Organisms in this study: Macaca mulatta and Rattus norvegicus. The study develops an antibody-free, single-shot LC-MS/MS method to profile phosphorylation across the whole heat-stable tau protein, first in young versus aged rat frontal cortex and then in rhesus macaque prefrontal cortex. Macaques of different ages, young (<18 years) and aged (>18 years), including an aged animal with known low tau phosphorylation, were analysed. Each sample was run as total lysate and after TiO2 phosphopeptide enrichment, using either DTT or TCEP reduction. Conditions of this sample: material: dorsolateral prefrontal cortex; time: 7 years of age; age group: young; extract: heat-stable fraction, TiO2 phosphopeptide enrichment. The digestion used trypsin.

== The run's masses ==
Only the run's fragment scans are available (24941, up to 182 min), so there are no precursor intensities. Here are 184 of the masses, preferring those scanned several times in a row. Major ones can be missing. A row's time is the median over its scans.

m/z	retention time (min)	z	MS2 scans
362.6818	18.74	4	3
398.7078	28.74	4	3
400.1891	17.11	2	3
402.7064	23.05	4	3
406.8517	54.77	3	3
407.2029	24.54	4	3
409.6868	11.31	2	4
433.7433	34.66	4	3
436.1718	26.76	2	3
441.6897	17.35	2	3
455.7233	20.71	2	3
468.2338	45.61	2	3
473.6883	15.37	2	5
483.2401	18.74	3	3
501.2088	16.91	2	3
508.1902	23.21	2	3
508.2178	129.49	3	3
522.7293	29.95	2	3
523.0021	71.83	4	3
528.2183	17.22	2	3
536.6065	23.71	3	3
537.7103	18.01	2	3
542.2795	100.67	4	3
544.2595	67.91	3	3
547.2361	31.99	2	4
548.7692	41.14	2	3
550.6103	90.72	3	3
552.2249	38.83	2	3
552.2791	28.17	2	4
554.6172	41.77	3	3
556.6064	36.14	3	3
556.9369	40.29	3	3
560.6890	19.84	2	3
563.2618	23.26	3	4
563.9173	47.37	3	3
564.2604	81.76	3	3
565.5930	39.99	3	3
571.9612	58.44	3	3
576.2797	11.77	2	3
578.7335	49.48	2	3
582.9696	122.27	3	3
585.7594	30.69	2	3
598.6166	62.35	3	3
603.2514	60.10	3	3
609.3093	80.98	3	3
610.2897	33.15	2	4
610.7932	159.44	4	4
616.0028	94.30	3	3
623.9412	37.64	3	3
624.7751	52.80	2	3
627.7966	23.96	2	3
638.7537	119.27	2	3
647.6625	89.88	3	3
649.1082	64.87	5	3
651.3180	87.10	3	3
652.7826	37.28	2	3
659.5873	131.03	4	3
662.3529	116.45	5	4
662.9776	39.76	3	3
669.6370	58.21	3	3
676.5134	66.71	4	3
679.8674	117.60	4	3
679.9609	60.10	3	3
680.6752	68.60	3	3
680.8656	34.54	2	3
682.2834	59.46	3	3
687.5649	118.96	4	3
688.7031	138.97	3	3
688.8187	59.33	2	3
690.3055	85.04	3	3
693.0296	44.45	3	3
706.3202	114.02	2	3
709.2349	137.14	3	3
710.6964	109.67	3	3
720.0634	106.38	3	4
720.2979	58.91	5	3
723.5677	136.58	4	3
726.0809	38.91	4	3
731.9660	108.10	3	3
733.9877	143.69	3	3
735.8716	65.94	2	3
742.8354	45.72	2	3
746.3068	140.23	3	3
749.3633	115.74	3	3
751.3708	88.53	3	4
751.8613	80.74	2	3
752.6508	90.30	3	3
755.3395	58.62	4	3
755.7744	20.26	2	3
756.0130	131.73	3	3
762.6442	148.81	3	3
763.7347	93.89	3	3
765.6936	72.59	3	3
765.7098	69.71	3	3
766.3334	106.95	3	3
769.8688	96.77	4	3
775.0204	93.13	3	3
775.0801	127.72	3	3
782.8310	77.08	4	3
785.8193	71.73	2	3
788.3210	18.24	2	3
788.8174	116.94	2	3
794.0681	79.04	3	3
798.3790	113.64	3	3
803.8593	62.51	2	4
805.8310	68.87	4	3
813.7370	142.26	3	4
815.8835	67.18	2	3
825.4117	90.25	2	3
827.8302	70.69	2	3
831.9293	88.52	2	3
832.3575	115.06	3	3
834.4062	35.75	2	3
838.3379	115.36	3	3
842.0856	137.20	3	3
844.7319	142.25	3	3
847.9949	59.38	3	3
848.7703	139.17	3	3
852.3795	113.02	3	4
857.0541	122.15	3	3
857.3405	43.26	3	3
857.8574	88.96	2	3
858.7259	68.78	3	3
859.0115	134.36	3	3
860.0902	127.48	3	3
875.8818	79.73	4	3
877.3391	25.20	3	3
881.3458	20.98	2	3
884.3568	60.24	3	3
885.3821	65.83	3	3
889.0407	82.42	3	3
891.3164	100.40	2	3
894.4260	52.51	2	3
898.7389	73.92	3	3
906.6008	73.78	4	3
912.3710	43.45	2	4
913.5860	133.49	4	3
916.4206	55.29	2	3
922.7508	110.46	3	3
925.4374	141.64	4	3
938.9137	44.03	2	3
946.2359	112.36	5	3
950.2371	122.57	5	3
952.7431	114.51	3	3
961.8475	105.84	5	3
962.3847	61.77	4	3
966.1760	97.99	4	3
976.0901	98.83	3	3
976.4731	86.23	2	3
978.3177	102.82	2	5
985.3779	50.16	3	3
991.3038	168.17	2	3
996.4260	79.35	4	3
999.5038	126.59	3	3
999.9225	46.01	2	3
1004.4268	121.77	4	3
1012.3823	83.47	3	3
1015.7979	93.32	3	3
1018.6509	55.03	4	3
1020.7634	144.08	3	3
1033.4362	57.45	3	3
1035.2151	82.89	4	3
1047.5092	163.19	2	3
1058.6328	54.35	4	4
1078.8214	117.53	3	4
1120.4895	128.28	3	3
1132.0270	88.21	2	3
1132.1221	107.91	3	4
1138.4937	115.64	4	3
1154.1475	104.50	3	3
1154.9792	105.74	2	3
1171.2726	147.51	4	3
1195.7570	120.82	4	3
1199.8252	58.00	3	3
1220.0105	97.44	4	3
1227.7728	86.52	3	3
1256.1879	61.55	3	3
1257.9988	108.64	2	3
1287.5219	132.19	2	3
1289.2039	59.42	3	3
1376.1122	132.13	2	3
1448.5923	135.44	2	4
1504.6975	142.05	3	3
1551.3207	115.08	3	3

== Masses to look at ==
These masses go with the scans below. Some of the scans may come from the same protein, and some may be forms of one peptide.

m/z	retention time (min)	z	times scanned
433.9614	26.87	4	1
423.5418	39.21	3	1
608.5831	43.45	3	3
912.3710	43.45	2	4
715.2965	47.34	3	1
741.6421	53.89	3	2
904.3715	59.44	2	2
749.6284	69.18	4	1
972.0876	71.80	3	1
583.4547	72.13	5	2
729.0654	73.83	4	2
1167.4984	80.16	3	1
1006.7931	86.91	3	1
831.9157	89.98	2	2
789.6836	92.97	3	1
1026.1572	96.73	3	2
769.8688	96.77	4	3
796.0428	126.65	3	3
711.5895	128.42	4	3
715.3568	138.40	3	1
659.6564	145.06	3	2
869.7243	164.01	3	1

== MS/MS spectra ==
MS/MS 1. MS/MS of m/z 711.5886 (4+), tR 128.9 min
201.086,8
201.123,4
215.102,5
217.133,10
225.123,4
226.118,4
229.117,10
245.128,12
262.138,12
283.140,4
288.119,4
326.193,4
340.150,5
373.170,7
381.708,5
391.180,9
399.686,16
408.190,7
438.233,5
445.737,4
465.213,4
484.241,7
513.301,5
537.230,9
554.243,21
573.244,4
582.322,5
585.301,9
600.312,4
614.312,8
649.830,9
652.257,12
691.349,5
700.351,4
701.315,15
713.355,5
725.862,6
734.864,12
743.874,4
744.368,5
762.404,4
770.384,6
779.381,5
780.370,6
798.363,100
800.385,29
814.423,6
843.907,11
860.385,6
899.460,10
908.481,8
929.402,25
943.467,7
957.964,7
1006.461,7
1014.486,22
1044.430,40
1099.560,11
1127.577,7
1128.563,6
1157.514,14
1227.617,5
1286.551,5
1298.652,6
Peaks accounted for:
  262.138 y2
  391.180 y3
  554.243 y4
  701.315 y5
  798.363 y6
  399.686 y6^2
  929.402 y7
  1044.430 y8
  1157.514 y9
  1286.551 y10
  215.102 b2
  573.244 b5
  814.423 b7
  943.467 b8
  1099.560 b10
  1227.617 b12
  614.312 b12^2
  1298.652 b13
  649.830 b13^2
  700.351 b14^2
  743.874 b15^2
  779.381 b16^2
  843.907 b17^2
  957.964 b19^2
  373.170 y3-H2O
  691.349 b14-H2O^2
  734.864 b15-H2O^2
  770.384 b16-H2O^2
  1014.486 b20-H2O^2
  201.086 AE internal
  201.123 LD-CO internal
  217.133 PF-CO internal
  229.117 LD internal
  245.128 PF internal
  288.119 SAE internal
  408.190 PFY internal
  537.230 PFYE internal
  652.257 PFYED internal
Sequence: VDDKDKIEGVGAATSAELDMPFYEDK
Confidence in the match: confident
Protein: Microtubule-associated protein (EGK_04746, G7N8T0)

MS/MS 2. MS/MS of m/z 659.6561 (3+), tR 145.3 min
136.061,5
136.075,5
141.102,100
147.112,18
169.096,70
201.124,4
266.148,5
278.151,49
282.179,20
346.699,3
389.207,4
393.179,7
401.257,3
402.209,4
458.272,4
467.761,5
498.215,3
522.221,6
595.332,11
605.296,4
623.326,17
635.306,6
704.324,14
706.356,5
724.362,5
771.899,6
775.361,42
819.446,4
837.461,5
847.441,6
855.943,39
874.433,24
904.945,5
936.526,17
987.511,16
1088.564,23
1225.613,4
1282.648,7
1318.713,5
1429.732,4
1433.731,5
Peaks accounted for:
  147.112 y1
  278.151 y2
  393.179 y3
  522.221 y4
  635.306 y5
  169.096 b2
  266.148 b3
  704.324 y6-H3PO4
  775.361 y7-H3PO4
  874.433 y8-H3PO4
  987.511 y9-H3PO4
  1088.564 y10-H3PO4
  1225.613 y11-H3PO4
  1282.648 y12-H3PO4
  771.899 y14-H3PO4^2
  855.943 y16-H3PO4^2
  141.102 a2
  282.179 PAL internal
  623.326 PALFGH internal
Sequence: APPALFGHTLVAS(ph)LEDMK
Confidence in the match: confident
Protein: Microtubule-associated protein (EGK_04746, G7N8T0)

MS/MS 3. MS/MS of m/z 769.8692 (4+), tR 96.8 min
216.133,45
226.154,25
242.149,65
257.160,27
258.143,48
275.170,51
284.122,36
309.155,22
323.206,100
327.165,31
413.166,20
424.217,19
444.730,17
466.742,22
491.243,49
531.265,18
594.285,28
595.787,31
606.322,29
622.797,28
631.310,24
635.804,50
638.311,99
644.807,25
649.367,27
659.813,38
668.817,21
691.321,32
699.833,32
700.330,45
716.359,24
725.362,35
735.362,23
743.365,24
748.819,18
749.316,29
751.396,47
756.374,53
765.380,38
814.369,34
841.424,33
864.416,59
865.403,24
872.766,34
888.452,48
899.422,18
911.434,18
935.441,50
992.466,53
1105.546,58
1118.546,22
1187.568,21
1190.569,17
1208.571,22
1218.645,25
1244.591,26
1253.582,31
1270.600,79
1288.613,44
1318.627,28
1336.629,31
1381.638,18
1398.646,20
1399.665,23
Peaks accounted for:
  275.170 y2
  491.243 y4
  638.311 y5
  751.396 y6
  888.452 y7
  444.730 y7^2
  1118.546 y9
  814.369 y13^2
  899.422 y15^2
  911.434 y24^3
  1208.571 b11
  1336.629 b13
  668.817 b13^2
  725.362 b14^2
  257.160 y2-H2O
  258.143 y2-NH3
  1187.568 y10-H3PO4
  594.285 y10-H3PO4^2
  1288.613 y11-H3PO4
  644.807 y11-H3PO4^2
  748.819 y12-H2O^2
  749.316 y12-NH3^2
  327.165 b3-H2O
  424.217 b4-H2O
  649.367 b6-H2O
  466.742 b9-H2O^2
  531.265 b10-H2O^2
  1190.569 b11-H2O
  595.787 b11-H2O^2
  631.310 b12-H2O^2
  1318.627 b13-H2O
  659.813 b13-H2O^2
  716.359 b14-H2O^2
  216.133 SK internal
  226.154 KP internal
  242.149 IQ internal
  284.122 PAD internal
  323.206 KPP internal
  413.166 PADE internal
  606.322 PPKPAD internal
Sequence: ESKPPKPADEEAGIIQTS(ph)TEHIFSEQK
Confidence in the match: probable
Protein: Microtubule-associated protein (EGK_04746, G7N8T0)

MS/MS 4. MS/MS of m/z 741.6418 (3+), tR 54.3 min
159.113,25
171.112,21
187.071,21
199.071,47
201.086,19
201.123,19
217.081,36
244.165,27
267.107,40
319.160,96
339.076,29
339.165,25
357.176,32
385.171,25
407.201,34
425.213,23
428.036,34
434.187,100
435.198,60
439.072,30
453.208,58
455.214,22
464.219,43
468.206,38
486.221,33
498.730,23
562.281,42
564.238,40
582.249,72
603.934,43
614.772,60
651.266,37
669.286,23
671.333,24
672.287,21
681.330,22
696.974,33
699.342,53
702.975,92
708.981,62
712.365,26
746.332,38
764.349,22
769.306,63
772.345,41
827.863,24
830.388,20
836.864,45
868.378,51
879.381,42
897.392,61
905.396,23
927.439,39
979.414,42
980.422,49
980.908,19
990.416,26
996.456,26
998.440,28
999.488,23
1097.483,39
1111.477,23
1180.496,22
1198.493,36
Peaks accounted for:
  319.160 y3
  434.187 y4
  562.281 y5
  699.342 y6
  830.388 y7
  927.439 y8
  464.219 y8^2
  217.081 b2
  453.208 b4
  582.249 b5
  669.286 b6
  897.392 b8
  998.440 b9
  681.330 y6-H2O
  455.214 y8-H2O^2
  996.456 y9-H3PO4
  498.730 y9-H3PO4^2
  614.772 y11-H3PO4^2
  672.287 y12-H3PO4^2
  769.306 y13-NH3^2
  772.345 y14-H3PO4^2
  836.864 y15-H3PO4^2
  905.396 y16-H3PO4^2
  199.071 b2-H2O
  435.198 b4-H2O
  564.238 b5-H2O
  651.266 b6-H2O
  764.349 b7-H2O
  879.381 b8-H2O
  980.422 b9-H2O
  1111.477 b10-H2O
  1198.493 b11-H3PO4
  425.213 a4
  708.981 precursor-H3PO4^3
  201.123 SI internal
  267.107 HE internal
Sequence: ESVHESIDTMS(ph)PMHKN(deam)GDK
Confidence in the match: probable
Protein: Microtubule-associated protein (EGK_04746, G7N8T0)

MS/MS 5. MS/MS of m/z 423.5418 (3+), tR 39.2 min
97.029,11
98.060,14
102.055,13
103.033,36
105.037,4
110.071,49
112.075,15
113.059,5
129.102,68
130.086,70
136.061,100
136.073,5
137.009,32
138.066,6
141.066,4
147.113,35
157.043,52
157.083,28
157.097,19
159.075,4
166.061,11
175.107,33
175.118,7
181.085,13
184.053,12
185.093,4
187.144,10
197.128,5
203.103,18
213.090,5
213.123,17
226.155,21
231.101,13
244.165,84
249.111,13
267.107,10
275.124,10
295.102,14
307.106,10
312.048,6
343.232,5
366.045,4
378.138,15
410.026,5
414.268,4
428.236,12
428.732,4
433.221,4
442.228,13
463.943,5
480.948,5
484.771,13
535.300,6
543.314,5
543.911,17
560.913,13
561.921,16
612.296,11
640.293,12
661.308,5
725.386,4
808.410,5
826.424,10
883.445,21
Peaks accounted for:
  147.113 y1
  244.165 y2
  343.232 y3
  414.268 y4
  543.314 y5
  203.103 b2
  129.102 y1-H2O
  130.086 y1-NH3
  226.155 y2-H2O
  428.236 y8-H3PO4^2
  484.771 y9-H3PO4^2
  535.300 y10-H3PO4^2
  185.093 b2-H2O
  175.107 a2
  102.055 imm. E
Sequence: TTIS(ph)DKEAVPK
Confidence in the match: confident
Protein: Microtubule-associated protein (EGK_04746, G7N8T0)

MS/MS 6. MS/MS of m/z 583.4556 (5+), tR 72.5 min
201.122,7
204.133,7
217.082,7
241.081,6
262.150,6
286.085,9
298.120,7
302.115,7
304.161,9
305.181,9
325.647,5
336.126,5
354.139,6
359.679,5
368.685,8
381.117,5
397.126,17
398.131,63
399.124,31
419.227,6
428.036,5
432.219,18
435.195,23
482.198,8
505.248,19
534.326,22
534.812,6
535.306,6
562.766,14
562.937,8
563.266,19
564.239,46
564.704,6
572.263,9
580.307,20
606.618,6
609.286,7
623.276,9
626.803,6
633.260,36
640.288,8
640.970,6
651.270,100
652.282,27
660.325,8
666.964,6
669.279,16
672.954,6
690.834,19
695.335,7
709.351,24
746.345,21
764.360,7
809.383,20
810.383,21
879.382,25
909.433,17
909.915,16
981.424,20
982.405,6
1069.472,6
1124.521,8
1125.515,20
Relative to scan 4, this peptide measures about 690.34 Da heavier. Shared peaks include scan 4's b2 and b6. Moved by the same mass, divided by the ion's charge: that scan's y4 to 1124.521 (y10 here), y8^2 to 809.383 (y14^2 here).
Peaks accounted for:
  204.133 y2
  305.181 y3
  580.307 y5
  709.351 y6
  419.227 y7^2
  505.248 y9^2
  1124.521 y10
  562.766 y10^2
  626.803 y11^2
  695.335 y12^2
  809.383 y14^2
  672.954 y17^3
  217.082 b2
  669.279 b6
  909.915 y16-NH3^2
  435.195 b4-H2O
  564.239 b5-H2O
  651.270 b6-H2O
  764.360 b7-H2O
  879.382 b8-H2O
  201.122 SI internal
  336.126 HES-H2O internal
  354.139 HES internal
  563.266 y10^2 iso1
Sequence: ESVHESIDT(ph)MSPMHKN(deam)GDKEFQTGK
Confidence in the match: probable
Protein: Microtubule-associated protein (EGK_04746, G7N8T0)

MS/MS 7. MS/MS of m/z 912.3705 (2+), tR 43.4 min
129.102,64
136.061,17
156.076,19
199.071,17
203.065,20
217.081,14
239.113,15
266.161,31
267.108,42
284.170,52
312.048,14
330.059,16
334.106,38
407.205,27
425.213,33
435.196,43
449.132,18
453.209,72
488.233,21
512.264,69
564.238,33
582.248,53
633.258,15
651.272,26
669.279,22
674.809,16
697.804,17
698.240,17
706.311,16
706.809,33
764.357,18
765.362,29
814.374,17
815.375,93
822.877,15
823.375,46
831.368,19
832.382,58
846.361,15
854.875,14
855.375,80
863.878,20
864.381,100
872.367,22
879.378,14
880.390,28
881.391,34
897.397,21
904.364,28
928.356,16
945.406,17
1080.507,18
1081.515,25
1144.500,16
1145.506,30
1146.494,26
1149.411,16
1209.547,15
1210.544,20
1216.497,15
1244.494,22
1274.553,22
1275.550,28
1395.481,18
Compared with scan 4, this peptide measures about 399.18 Da lighter. Shared peaks include that scan's b2, b4, b5, b6 and b8.
Peaks accounted for:
  284.170 y2
  512.264 y4
  217.081 b2
  453.209 b4
  582.248 b5
  669.279 b6
  897.397 b8
  129.102 y1-H2O
  266.161 y2-H2O
  1144.500 y10-H3PO4
  199.071 b2-H2O
  435.196 b4-H2O
  564.238 b5-H2O
  651.272 b6-H2O
  764.357 b7-H2O
  879.378 b8-H2O
  425.213 a4
Sequence: ESVHESIDTM(ox)S(ph)PMHK
Confidence in the match: confident
Protein: Microtubule-associated protein (EGK_04746, G7N8T0)

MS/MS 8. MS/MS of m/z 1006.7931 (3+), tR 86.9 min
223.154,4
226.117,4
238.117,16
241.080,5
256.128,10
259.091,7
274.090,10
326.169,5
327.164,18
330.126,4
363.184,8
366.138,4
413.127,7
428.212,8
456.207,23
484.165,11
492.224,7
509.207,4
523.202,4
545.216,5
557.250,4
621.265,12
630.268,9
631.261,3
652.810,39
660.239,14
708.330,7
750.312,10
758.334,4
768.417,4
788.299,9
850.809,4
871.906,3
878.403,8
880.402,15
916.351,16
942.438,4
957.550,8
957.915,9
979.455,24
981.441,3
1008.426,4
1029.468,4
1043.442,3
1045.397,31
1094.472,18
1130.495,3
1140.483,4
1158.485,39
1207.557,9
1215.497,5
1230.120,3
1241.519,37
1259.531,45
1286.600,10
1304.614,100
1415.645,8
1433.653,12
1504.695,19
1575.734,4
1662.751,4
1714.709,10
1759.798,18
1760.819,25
Peaks accounted for:
  363.184 y3
  492.224 y4
  621.265 y5
  750.312 y6
  878.403 y7
  979.455 y8
  1094.472 y9
  1207.557 y10
  1304.614 y11
  652.810 y11^2
  1433.653 y12
  1504.695 y13
  1575.734 y14
  1662.751 y15
  1759.798 y16
  880.402 y16^2
  545.216 b4
  660.239 b5
  788.299 b6
  916.351 b7
  1045.397 b8
  523.202 b8^2
  1158.485 b9
  1259.531 b10
  630.268 b10^2
  1714.709 b15
  1286.600 y11-H2O
  1415.645 y12-H2O
  708.330 y12-H2O^2
  871.906 y16-NH3^2
  1140.483 b9-H2O
  1241.519 b10-H2O
  238.117 PSA-H2O internal
  241.080 EE-H2O internal
  256.128 PSA internal
  259.091 EE internal
  326.169 PLD internal
  327.164 PSAA internal
  456.207 PSAAE internal
  509.207 HDQQ internal
Sequence: MEFHDQQELTPSAAEPLDTKEEESEK
Confidence in the match: confident
Protein: Microtubule-associated protein (EGK_04746, G7N8T0)

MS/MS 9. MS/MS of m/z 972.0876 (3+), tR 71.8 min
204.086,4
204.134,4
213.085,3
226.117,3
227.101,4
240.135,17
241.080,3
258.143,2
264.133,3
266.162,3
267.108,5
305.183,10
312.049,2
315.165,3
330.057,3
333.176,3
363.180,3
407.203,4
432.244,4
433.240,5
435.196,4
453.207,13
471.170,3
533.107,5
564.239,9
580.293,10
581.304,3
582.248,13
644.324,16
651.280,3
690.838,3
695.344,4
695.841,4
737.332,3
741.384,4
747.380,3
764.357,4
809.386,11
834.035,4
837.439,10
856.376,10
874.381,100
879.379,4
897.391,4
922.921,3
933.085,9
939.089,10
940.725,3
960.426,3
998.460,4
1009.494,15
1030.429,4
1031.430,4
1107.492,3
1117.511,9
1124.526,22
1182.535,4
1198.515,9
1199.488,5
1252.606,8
Peaks accounted for:
  204.134 y2
  305.183 y3
  433.240 y4
  837.439 y7
  1009.494 y9
  1124.526 y10
  1252.606 y11
  695.344 y12^2
  809.386 y14^2
  453.207 b4
  582.248 b5
  897.391 b8
  998.460 b9
  1107.492 y10-NH3
  1117.511 y20-H3PO4^2
  435.196 b4-H2O
  564.239 b5-H2O
  651.280 b6-H2O
  764.357 b7-H2O
  879.379 b8-H2O
  1198.515 b11-H3PO4
  939.089 precursor-H3PO4^3
  695.841 y12^2 iso1
Sequence: ESVHESIDTMS(ph)PMHKN(deam)GDKEFQTGK picked at isotope +1
Confidence in the match: probable
Protein: Microtubule-associated protein (EGK_04746, G7N8T0)

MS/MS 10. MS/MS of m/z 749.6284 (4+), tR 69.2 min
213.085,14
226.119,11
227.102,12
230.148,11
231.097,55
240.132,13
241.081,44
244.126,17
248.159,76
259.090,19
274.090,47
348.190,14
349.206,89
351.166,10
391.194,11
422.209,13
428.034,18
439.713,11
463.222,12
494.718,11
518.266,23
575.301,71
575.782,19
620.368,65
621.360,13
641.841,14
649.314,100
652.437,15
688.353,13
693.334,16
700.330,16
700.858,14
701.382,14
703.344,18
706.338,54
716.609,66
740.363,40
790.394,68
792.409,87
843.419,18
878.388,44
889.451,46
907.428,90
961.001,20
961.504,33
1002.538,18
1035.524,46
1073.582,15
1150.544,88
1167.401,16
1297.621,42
Peaks accounted for:
  248.159 y2
  349.206 y3
  575.301 y5
  790.394 y7
  889.451 y8
  1002.538 y9
  1073.582 y10
  961.001 y18^2
  259.090 b2
  230.148 y2-H2O
  241.081 b2-H2O
  231.097 a2
  961.504 y18^2 iso1
Sequence: EEESEKQSKPGEDLKHAALVSQPETTK
Confidence in the match: probable
Protein: Microtubule-associated protein (EGK_04746, G7N8T0)

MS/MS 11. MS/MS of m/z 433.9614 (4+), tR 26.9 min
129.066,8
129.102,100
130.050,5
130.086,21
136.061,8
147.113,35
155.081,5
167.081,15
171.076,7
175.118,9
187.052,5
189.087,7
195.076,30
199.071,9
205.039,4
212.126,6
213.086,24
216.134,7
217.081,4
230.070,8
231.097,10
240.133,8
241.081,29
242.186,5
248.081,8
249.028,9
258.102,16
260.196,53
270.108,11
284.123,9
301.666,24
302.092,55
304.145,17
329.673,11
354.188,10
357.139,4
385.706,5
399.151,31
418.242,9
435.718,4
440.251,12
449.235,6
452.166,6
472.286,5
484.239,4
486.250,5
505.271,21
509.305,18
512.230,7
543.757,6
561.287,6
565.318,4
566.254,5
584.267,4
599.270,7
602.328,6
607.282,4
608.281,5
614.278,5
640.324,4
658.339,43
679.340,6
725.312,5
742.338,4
Peaks accounted for:
  147.113 y1
  260.196 y2
  561.287 y5
  658.339 y6
  329.673 y6^2
  565.318 y10^2
  449.235 y12^3
  129.102 y1-H2O
  130.086 y1-NH3
  242.186 y2-H2O
  486.250 y4-H2O
  640.324 y6-H2O
  241.081 b2-H2O
  231.097 a2
  284.123 PGE internal
  399.151 PGED internal
  472.286 KQSK internal
  512.230 PGEDL internal
Sequence: EEESEKQSKPGEDLK
Confidence in the match: probable
Protein: Microtubule-associated protein (EGK_04746, G7N8T0)

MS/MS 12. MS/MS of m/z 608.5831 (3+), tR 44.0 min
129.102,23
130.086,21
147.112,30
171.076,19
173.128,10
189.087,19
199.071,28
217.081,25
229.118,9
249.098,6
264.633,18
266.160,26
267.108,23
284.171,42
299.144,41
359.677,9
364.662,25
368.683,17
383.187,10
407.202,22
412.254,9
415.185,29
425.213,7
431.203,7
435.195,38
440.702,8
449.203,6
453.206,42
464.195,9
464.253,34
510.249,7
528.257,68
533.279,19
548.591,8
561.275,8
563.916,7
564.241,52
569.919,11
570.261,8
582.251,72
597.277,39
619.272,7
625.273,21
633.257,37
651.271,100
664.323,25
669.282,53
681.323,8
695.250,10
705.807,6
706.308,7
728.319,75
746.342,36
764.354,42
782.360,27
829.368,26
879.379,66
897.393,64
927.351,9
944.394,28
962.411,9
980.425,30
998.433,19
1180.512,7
The same neutral mass as scan 7, in a different charge state. A modification may sit on another residue here, which would move the fragments between the two sites. The peaks in common include that scan's b2, b4, b5, b6, b8 and y2.
Peaks accounted for:
  147.112 y1
  284.171 y2
  431.203 y3
  528.257 y4
  264.633 y4^2
  695.250 y5
  927.351 y7
  217.081 b2
  453.206 b4
  582.251 b5
  669.282 b6
  782.360 b7
  897.393 b8
  449.203 b8^2
  998.433 b9
  129.102 y1-H2O
  130.086 y1-NH3
  266.160 y2-H2O
  510.249 y4-H2O
  597.277 y5-H3PO4
  299.144 y5-H3PO4^2
  728.319 y6-H3PO4
  364.662 y6-H3PO4^2
  829.368 y7-H3PO4
  415.185 y7-H3PO4^2
  944.394 y8-H3PO4
  705.807 y12-H3PO4^2
  199.071 b2-H2O
  435.195 b4-H2O
  564.241 b5-H2O
  651.271 b6-H2O
  764.354 b7-H2O
  879.379 b8-H2O
  980.425 b9-H2O
  189.087 a2
  425.213 a4
  229.118 ID internal
  249.098 HE-H2O internal
  267.108 HE internal
  706.308 y12-H3PO4^2 iso1
Sequence: ESVHESIDTMS(ph)PM(ox)HK
Confidence in the match: confident
Protein: Microtubule-associated protein (EGK_04746, G7N8T0)

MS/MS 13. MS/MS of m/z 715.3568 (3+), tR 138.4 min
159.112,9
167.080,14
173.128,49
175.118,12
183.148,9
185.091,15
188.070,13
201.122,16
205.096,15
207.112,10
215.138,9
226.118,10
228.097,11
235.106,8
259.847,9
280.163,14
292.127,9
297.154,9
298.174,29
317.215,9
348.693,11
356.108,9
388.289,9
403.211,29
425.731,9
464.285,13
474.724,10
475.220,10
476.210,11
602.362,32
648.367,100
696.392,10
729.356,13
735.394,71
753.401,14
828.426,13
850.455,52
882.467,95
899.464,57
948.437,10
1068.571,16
Peaks accounted for:
  175.118 y1
  403.211 y3
  948.437 y8
  474.724 y8^2
  729.356 b6
  828.426 b7
  899.464 b8
  696.392 y6-H3PO4
  348.693 y6-H3PO4^2
  753.401 y7-H3PO4
  850.455 y8-H3PO4
  425.731 y8-H3PO4^2
  226.118 b2-H2O
  280.163 PIS-H2O internal
  298.174 PIS internal
Sequence: KDEWGLVAPISPGPLT(ph)PMR
Confidence in the match: probable
Protein: Microtubule-associated protein (EGK_04746, G7N8T0)

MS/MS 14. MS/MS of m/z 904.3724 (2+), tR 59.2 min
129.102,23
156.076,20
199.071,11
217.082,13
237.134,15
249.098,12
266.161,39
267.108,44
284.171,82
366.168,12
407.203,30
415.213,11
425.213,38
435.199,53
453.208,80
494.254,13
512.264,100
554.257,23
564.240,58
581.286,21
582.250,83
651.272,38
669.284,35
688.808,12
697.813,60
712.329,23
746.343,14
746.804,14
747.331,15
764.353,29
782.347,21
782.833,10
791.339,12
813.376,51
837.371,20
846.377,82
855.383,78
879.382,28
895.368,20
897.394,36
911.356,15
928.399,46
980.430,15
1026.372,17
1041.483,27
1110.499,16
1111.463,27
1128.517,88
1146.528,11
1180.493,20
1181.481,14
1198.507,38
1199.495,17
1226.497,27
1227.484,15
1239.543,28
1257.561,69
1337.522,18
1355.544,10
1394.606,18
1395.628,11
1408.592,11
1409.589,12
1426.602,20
Against scan 7, the neutral mass is about 16.00 Da lighter. Recurring here: that scan's b2, b4, b5, b6, b8, y2 and y4.
Peaks accounted for:
  284.171 y2
  415.213 y3
  512.264 y4
  911.356 y7
  1026.372 y8
  1226.497 y10
  1355.544 y11
  746.804 y12^2
  217.082 b2
  453.208 b4
  582.250 b5
  669.284 b6
  897.394 b8
  129.102 y1-H2O
  266.161 y2-H2O
  494.254 y4-H2O
  581.286 y5-H3PO4
  712.329 y6-H3PO4
  813.376 y7-H3PO4
  928.399 y8-H3PO4
  1041.483 y9-H3PO4
  1128.517 y10-H3PO4
  1257.561 y11-H3PO4
  1337.522 y11-H2O
  1394.606 y12-H3PO4
  697.813 y12-H3PO4^2
  199.071 b2-H2O
  435.199 b4-H2O
  564.240 b5-H2O
  651.272 b6-H2O
  764.353 b7-H2O
  879.382 b8-H2O
  980.430 b9-H2O
  1111.463 b10-H2O
  1198.507 b11-H3PO4
  1426.602 b13-H3PO4
  425.213 a4
  554.257 a5
  855.383 precursor-H3PO4^2
  895.368 precursor-H2O^2
  237.134 VH internal
  249.098 HE-H2O internal
  267.108 HE internal
Sequence: ESVHESIDTMS(ph)PMHK
Confidence in the match: confident
Protein: Microtubule-associated protein (EGK_04746, G7N8T0)

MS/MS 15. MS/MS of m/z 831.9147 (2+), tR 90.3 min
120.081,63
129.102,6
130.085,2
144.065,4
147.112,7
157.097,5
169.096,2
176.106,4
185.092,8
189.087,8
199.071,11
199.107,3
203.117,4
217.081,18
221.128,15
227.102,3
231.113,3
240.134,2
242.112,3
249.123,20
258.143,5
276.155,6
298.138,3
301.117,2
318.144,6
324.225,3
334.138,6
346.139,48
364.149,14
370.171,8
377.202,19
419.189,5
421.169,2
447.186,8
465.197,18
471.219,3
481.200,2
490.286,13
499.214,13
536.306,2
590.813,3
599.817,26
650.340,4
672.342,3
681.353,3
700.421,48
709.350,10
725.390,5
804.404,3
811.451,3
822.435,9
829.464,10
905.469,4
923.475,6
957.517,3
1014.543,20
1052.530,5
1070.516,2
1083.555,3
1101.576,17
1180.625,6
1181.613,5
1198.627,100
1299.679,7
Peaks accounted for:
  147.112 y1
  276.155 y2
  377.202 y3
  490.286 y4
  700.421 y6
  829.464 y7
  957.517 y8
  1014.543 y9
  1101.576 y10
  1198.627 y11
  599.817 y11^2
  1299.679 y12
  650.340 y12^2
  217.081 b2
  364.149 b3
  465.197 b4
  129.102 y1-H2O
  130.085 y1-NH3
  258.143 y2-H2O
  811.451 y7-H2O
  1083.555 y10-H2O
  1180.625 y11-H2O
  590.813 y11-H2O^2
  199.071 b2-H2O
  346.139 b3-H2O
  447.186 b4-H2O
  189.087 a2
  157.097 PS-CO internal
  185.092 PS internal
  199.107 TP internal
  221.128 TF-CO internal
  227.102 EP internal
  231.113 TF-H2O internal
  242.112 PSG internal
  249.123 TF internal
  324.225 PIL internal
  370.171 PSGQ internal
  499.214 PSGQE internal
  120.081 imm. F
Sequence: DTFTPSGQEPILTEK
Confidence in the match: confident
Protein: Microtubule-associated protein (EGK_04746, G7N8T0)

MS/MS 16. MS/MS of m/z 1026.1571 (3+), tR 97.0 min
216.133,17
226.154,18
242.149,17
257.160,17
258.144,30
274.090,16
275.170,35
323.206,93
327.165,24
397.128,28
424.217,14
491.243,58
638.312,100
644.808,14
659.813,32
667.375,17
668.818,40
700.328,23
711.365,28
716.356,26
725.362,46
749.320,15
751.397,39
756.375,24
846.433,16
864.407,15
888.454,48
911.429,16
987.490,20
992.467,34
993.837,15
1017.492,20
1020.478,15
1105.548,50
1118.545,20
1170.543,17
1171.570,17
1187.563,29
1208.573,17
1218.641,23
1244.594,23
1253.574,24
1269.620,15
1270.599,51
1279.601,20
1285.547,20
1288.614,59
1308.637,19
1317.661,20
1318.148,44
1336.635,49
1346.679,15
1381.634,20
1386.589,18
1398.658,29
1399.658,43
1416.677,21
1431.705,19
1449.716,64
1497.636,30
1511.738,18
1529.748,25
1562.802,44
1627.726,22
Same neutral mass as scan 3, in a different charge state and at about the same time. Recurring here: scan 3's b14^2, y2, y4, y5, y6, y7, y9 and y24^3.
Peaks accounted for:
  275.170 y2
  491.243 y4
  638.312 y5
  751.397 y6
  888.454 y7
  1017.492 y8
  1118.545 y9
  1285.547 y10
  1386.589 y11
  1627.726 y13
  911.429 y24^3
  667.375 b6
  1208.573 b11
  1279.601 b12
  1336.635 b13
  668.818 b13^2
  1449.716 b14
  725.362 b14^2
  1562.802 b15
  257.160 y2-H2O
  258.144 y2-NH3
  1187.563 y10-H3PO4
  1288.614 y11-H3PO4
  644.808 y11-H3PO4^2
  1416.677 y12-H3PO4
  749.320 y12-NH3^2
  1529.748 y13-H3PO4
  1317.661 y24-H3PO4^2
  327.165 b3-H2O
  424.217 b4-H2O
  659.813 b13-H2O^2
  1431.705 b14-H2O
  716.356 b14-H2O^2
  1308.637 a13
  1020.478 precursor-NH3^3
  216.133 SK internal
  226.154 KP internal
  242.149 IQ internal
  323.206 KPP internal
Sequence: ESKPPKPADEEAGIIQTS(ph)TEHIFSEQK
Confidence in the match: probable
Protein: Microtubule-associated protein (EGK_04746, G7N8T0)

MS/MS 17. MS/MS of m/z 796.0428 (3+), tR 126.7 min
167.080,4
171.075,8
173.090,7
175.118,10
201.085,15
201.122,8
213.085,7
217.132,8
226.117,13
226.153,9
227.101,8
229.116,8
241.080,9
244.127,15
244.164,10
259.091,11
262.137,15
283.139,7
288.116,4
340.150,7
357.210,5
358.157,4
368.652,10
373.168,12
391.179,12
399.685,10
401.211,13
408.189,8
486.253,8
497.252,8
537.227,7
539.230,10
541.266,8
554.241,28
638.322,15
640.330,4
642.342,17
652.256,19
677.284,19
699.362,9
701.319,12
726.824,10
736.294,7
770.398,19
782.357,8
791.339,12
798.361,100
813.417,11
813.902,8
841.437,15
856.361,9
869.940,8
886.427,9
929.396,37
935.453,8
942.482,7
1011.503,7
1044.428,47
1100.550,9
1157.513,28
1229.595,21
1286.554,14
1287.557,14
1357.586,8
Compared with scan 1, the neutral mass is about 457.22 Da lighter. The peaks in common include that scan's y3, y4, y6, y6^2, y7, y8, y9 and y10. Moved by the same mass: that scan's b7 to 357.210 (b3 here), b8 to 486.253 (b4 here), b10 to 642.342 (b6 here), b12 to 770.398 (b8 here), b13 to 841.437 (b9 here).
Peaks accounted for:
  262.137 y2
  391.179 y3
  554.241 y4
  798.361 y6
  399.685 y6^2
  929.396 y7
  1044.428 y8
  1157.513 y9
  1286.554 y10
  1357.586 y11
  244.127 b2
  357.210 b3
  486.253 b4
  642.342 b6
  699.362 b7
  770.398 b8
  841.437 b9
  942.482 b10
  1100.550 b12
  1229.595 b13
  373.168 y3-H2O
  226.117 b2-H2O
  227.101 b2-NH3
  1011.503 b11-H2O
  173.090 AT internal
  201.085 AE internal
  201.122 LD-CO internal
  229.116 LD internal
  288.116 SAE internal
  340.150 ELD-H2O internal
  358.157 ELD internal
  408.189 PFY internal
  537.227 PFYE internal
  539.230 MPFY internal
  652.256 PFYED internal
  1287.557 y10 iso1
Sequence: DKIEGVGAATSAELDMPFYEDK
Confidence in the match: confident
Protein: Microtubule-associated protein (EGK_04746, G7N8T0)

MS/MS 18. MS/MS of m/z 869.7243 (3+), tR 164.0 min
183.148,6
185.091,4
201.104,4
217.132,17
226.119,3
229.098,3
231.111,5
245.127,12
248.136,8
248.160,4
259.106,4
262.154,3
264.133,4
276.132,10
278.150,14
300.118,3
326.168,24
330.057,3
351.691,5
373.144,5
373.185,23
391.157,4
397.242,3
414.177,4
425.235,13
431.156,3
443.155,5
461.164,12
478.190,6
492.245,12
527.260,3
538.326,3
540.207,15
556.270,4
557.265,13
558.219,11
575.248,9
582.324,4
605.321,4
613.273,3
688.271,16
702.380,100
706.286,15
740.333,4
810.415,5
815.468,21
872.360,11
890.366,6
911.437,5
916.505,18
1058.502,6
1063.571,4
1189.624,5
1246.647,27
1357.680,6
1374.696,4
Peaks accounted for:
  278.150 y2
  492.245 y4
  605.321 y5
  702.380 y6
  351.691 y6^2
  815.468 y7
  916.505 y8
  1063.571 y9
  276.132 b2
  391.157 b3
  478.190 b4
  575.248 b5
  706.286 b6
  890.366 b8
  1189.624 y11-H3PO4
  1246.647 y12-H3PO4
  1374.696 y13-H3PO4
  259.106 b2-NH3
  373.144 b3-H2O
  461.164 b4-NH3
  558.219 b5-NH3
  688.271 b6-H2O
  872.360 b8-H2O
  248.136 a2
  185.091 SP internal
  201.104 PM-CO internal
  217.132 PF-CO internal
  229.098 PM internal
  245.127 PF internal
  300.118 DSP internal
  326.168 PLD internal
  373.185 PFQ internal
  425.235 PLDV internal
  431.156 DSPM internal
  557.265 PSPFQ internal
Sequence: QFDSPMPSPFQGGS(ph)FTLPLDVMK picked at isotope +1
Confidence in the match: probable
Next best: QFDSPMPSPFQ(deam)GGS(ph)FTLPLDVMK (unlikely)
Protein: Microtubule-associated protein (EGK_04746, G7N8T0)

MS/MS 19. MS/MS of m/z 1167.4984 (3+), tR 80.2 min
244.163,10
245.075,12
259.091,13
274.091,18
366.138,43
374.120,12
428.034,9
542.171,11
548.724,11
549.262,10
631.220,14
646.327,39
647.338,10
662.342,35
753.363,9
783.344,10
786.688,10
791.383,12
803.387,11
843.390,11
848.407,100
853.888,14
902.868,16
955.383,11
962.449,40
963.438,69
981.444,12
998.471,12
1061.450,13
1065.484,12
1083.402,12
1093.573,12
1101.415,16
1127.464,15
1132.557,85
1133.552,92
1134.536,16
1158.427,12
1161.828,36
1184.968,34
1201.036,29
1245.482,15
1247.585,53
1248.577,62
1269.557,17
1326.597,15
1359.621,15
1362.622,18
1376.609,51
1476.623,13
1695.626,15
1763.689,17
Peaks accounted for:
  549.262 y5
  662.342 y6
  791.383 y7
  848.407 y8
  962.449 y9
  1132.557 y11
  1247.585 y12
  1376.609 y13
  803.387 y15^2
  245.075 b2
  374.120 b3
  631.220 b6
  1101.415 b10
  1158.427 b11
  1245.482 b12
  1127.464 b21^2
  1184.968 b22^2
  1476.623 b28^2
  1359.621 y13-NH3
  542.171 b5-H2O
  1083.402 b10-H2O
  1763.689 b17-H2O
  1161.828 precursor-NH3^3
  259.091 EE internal
  1133.552 y11 iso1
Sequence: EDEEGAFGEHGSQGTYSNTKEN(deam)GINGELTSADR
Confidence in the match: probable
Protein: Microtubule-associated protein (EGK_04746, G7N8T0)

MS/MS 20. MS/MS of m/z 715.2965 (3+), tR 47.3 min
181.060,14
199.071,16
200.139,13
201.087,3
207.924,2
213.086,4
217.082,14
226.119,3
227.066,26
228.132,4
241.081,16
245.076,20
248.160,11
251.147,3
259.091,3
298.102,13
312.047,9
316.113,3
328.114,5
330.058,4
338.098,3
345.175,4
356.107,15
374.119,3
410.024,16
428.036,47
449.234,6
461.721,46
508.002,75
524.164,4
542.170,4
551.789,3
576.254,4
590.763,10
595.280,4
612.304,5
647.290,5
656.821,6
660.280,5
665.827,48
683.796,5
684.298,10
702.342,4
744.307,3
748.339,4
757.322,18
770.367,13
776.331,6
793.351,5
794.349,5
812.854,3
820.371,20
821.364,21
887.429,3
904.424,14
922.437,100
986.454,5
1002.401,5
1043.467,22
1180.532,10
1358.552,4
Peaks accounted for:
  248.160 y2
  449.234 y4
  612.304 y5
  770.367 y7
  986.454 y9
  1043.467 y10
  1180.532 y11
  590.763 y11^2
  683.796 y13^2
  757.322 y14^2
  821.364 y16^2
  245.076 b2
  374.119 b3
  345.175 y3-NH3
  595.280 y5-NH3
  748.339 y14-H2O^2
  812.854 y16-NH3^2
  227.066 b2-H2O
  356.107 b3-H2O
  542.170 b5-H2O
  217.082 a2
  298.102 EEG-H2O internal
  316.113 EEG internal
Sequence: EDEEGAFGEHGSQ(deam)GTYSNTK
Confidence in the match: confident
Protein: Microtubule-associated protein (EGK_04746, G7N8T0)

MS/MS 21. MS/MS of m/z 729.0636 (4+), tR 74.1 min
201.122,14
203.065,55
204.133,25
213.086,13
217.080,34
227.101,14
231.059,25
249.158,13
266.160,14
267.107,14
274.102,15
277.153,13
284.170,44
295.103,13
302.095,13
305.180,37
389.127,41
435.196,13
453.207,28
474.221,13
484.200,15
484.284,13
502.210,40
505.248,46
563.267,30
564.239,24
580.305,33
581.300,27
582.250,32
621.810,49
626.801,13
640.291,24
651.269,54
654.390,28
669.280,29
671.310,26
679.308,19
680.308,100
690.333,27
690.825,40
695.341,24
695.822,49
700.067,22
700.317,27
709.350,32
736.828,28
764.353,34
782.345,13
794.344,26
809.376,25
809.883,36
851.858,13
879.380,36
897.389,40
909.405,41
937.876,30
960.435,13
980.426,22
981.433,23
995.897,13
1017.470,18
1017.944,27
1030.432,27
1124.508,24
Same neutral mass as scan 6, at another charge, but 2 min later. The peaks in common include that scan's y3, y5, y6, y9^2, y10, y11^2, y12^2 and y14^2.
Peaks accounted for:
  204.133 y2
  305.180 y3
  580.305 y5
  709.350 y6
  505.248 y9^2
  1124.508 y10
  626.801 y11^2
  695.341 y12^2
  809.376 y14^2
  217.080 b2
  453.207 b4
  582.250 b5
  669.280 b6
  897.389 b8
  909.405 y16-H2O^2
  435.196 b4-H2O
  564.239 b5-H2O
  651.269 b6-H2O
  764.353 b7-H2O
  879.380 b8-H2O
  980.426 b9-H3PO4
  809.883 y14^2 iso1
  981.433 b9-H3PO4 iso1
Sequence: ESVHESIDT(ph)MSPMHKN(deam)GDKEFQTGK
Confidence in the match: probable
Protein: Microtubule-associated protein (EGK_04746, G7N8T0)

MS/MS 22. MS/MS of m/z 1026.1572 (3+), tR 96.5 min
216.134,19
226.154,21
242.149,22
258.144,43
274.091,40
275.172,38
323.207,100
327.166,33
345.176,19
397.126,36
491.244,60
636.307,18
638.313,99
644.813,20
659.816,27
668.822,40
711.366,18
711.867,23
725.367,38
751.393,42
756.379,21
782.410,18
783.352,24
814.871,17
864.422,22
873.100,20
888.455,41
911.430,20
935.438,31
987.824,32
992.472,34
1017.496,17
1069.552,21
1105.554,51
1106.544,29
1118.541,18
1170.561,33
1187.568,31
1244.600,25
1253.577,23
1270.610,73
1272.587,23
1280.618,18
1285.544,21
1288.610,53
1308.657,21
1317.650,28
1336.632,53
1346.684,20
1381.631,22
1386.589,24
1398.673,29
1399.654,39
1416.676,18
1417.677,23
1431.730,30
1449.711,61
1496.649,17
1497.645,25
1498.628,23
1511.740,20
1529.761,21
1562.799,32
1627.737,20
The same precursor as scan 16. Recurring here: scan 16's y6, y7, y8, y9, y10, y11, y13 and y24^3.
Peaks accounted for:
  275.172 y2
  491.244 y4
  638.313 y5
  751.393 y6
  888.455 y7
  1017.496 y8
  1118.541 y9
  1285.544 y10
  1386.589 y11
  1627.737 y13
  911.430 y24^3
  345.176 b3
  1336.632 b13
  668.822 b13^2
  1449.711 b14
  725.367 b14^2
  1562.799 b15
  258.144 y2-NH3
  1187.568 y10-H3PO4
  1288.610 y11-H3PO4
  644.813 y11-H3PO4^2
  1416.676 y12-H3PO4
  1496.649 y12-H2O
  1529.761 y13-H3PO4
  1317.650 y24-H3PO4^2
  327.166 b3-H2O
  659.816 b13-H2O^2
  216.134 SK internal
  226.154 KP internal
  242.149 IQ internal
  323.207 KPP internal
  1417.677 y12-H3PO4 iso1
  1497.645 y12-H2O iso1
Sequence: ESKPPKPADEEAGIIQTS(ph)TEHIFSEQK
Confidence in the match: probable
Protein: Microtubule-associated protein (EGK_04746, G7N8T0)

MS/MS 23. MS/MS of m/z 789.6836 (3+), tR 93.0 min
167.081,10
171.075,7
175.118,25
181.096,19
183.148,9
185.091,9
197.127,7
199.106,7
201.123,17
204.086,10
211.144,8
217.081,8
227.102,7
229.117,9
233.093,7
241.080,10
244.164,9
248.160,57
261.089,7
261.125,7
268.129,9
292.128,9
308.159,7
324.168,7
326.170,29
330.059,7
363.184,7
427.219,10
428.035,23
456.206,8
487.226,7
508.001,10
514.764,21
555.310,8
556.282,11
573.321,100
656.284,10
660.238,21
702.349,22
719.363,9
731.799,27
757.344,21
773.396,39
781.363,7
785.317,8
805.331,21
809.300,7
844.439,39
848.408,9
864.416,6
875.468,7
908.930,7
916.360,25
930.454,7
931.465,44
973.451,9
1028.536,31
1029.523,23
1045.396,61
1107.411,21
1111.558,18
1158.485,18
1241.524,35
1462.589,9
Against scan 8, this peptide measures about 651.33 Da lighter. The peaks in common include scan 8's b5, b7, b8 and b9.
Peaks accounted for:
  248.160 y2
  363.184 y3
  573.321 y5
  773.396 y7
  844.439 y8
  931.465 y9
  514.764 y10^2
  261.089 b2
  660.238 b5
  916.360 b7
  1045.396 b8
  1158.485 b9
  555.310 y5-H2O
  1111.558 y11-H3PO4
  556.282 y11-H3PO4^2
  781.363 y14-H2O^2
  1241.524 b10-H3PO4
  233.093 a2
  167.081 PS-H2O internal
  183.148 PL-CO internal
  185.091 PS internal
  199.106 EP-CO internal
  201.123 LD-CO internal
  211.144 PL internal
  217.081 DT internal
  227.102 EP internal
  229.117 LD internal
  326.170 PLD internal
  427.219 PLDT internal
  456.206 PSAAE internal
Sequence: MEFHDQQELT(ph)PSAAEPLDTK
Confidence in the match: probable
Protein: Microtubule-associated protein (EGK_04746, G7N8T0)

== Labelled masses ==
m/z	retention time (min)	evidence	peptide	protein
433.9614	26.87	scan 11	EEESEKQSKPGEDLK	Microtubule-associated protein (G7N8T0)
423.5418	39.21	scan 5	TTIS(ph)DKEAVPK	Microtubule-associated protein (G7N8T0)
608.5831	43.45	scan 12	ESVHESIDTMS(ph)PM(ox)HK	Microtubule-associated protein (G7N8T0)
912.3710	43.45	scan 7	ESVHESIDTM(ox)S(ph)PMHK	Microtubule-associated protein (G7N8T0)
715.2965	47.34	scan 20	EDEEGAFGEHGSQ(deam)GTYSNTK	Microtubule-associated protein (G7N8T0)
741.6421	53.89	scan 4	ESVHESIDTMS(ph)PMHKN(deam)GDK	Microtubule-associated protein (G7N8T0)
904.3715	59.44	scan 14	ESVHESIDTMS(ph)PMHK	Microtubule-associated protein (G7N8T0)
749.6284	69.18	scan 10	EEESEKQSKPGEDLKHAALVSQPETTK	Microtubule-associated protein (G7N8T0)
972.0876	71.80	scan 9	ESVHESIDTMS(ph)PMHKN(deam)GDKEFQTGK picked at isotope +1	Microtubule-associated protein (G7N8T0)
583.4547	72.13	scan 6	ESVHESIDT(ph)MSPMHKN(deam)GDKEFQTGK	Microtubule-associated protein (G7N8T0)
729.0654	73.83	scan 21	ESVHESIDT(ph)MSPMHKN(deam)GDKEFQTGK	Microtubule-associated protein (G7N8T0)
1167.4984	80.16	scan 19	EDEEGAFGEHGSQGTYSNTKEN(deam)GINGELTSADR	Microtubule-associated protein (G7N8T0)
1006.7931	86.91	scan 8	MEFHDQQELTPSAAEPLDTKEEESEK	Microtubule-associated protein (G7N8T0)
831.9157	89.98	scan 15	DTFTPSGQEPILTEK	Microtubule-associated protein (G7N8T0)
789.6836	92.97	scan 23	MEFHDQQELT(ph)PSAAEPLDTK	Microtubule-associated protein (G7N8T0)
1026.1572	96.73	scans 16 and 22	ESKPPKPADEEAGIIQTS(ph)TEHIFSEQK	Microtubule-associated protein (G7N8T0)
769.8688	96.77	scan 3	ESKPPKPADEEAGIIQTS(ph)TEHIFSEQK	Microtubule-associated protein (G7N8T0)
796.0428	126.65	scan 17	DKIEGVGAATSAELDMPFYEDK	Microtubule-associated protein (G7N8T0)
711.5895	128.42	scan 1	VDDKDKIEGVGAATSAELDMPFYEDK	Microtubule-associated protein (G7N8T0)
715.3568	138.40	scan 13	KDEWGLVAPISPGPLT(ph)PMR	Microtubule-associated protein (G7N8T0)
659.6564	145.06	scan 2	APPALFGHTLVAS(ph)LEDMK	Microtubule-associated protein (G7N8T0)
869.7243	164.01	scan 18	QFDSPMPSPFQGGS(ph)FTLPLDVMK picked at isotope +1	Microtubule-associated protein (G7N8T0)

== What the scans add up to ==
- Scans 1, 2, 3, 4, 5, 6, 7, 8, 9, 10, 11, 12, 13, 14, 15, 16, 17, 18, 19, 20, 21, 22 and 23: 17 peptides of Microtubule-associated protein (EGK_04746, G7N8T0). These scans cover residues 52-84, 159-205, 221-238, 275-293, 308-330, 424-438, 448-485, 541-566 and 600-624 of its 1827 residues.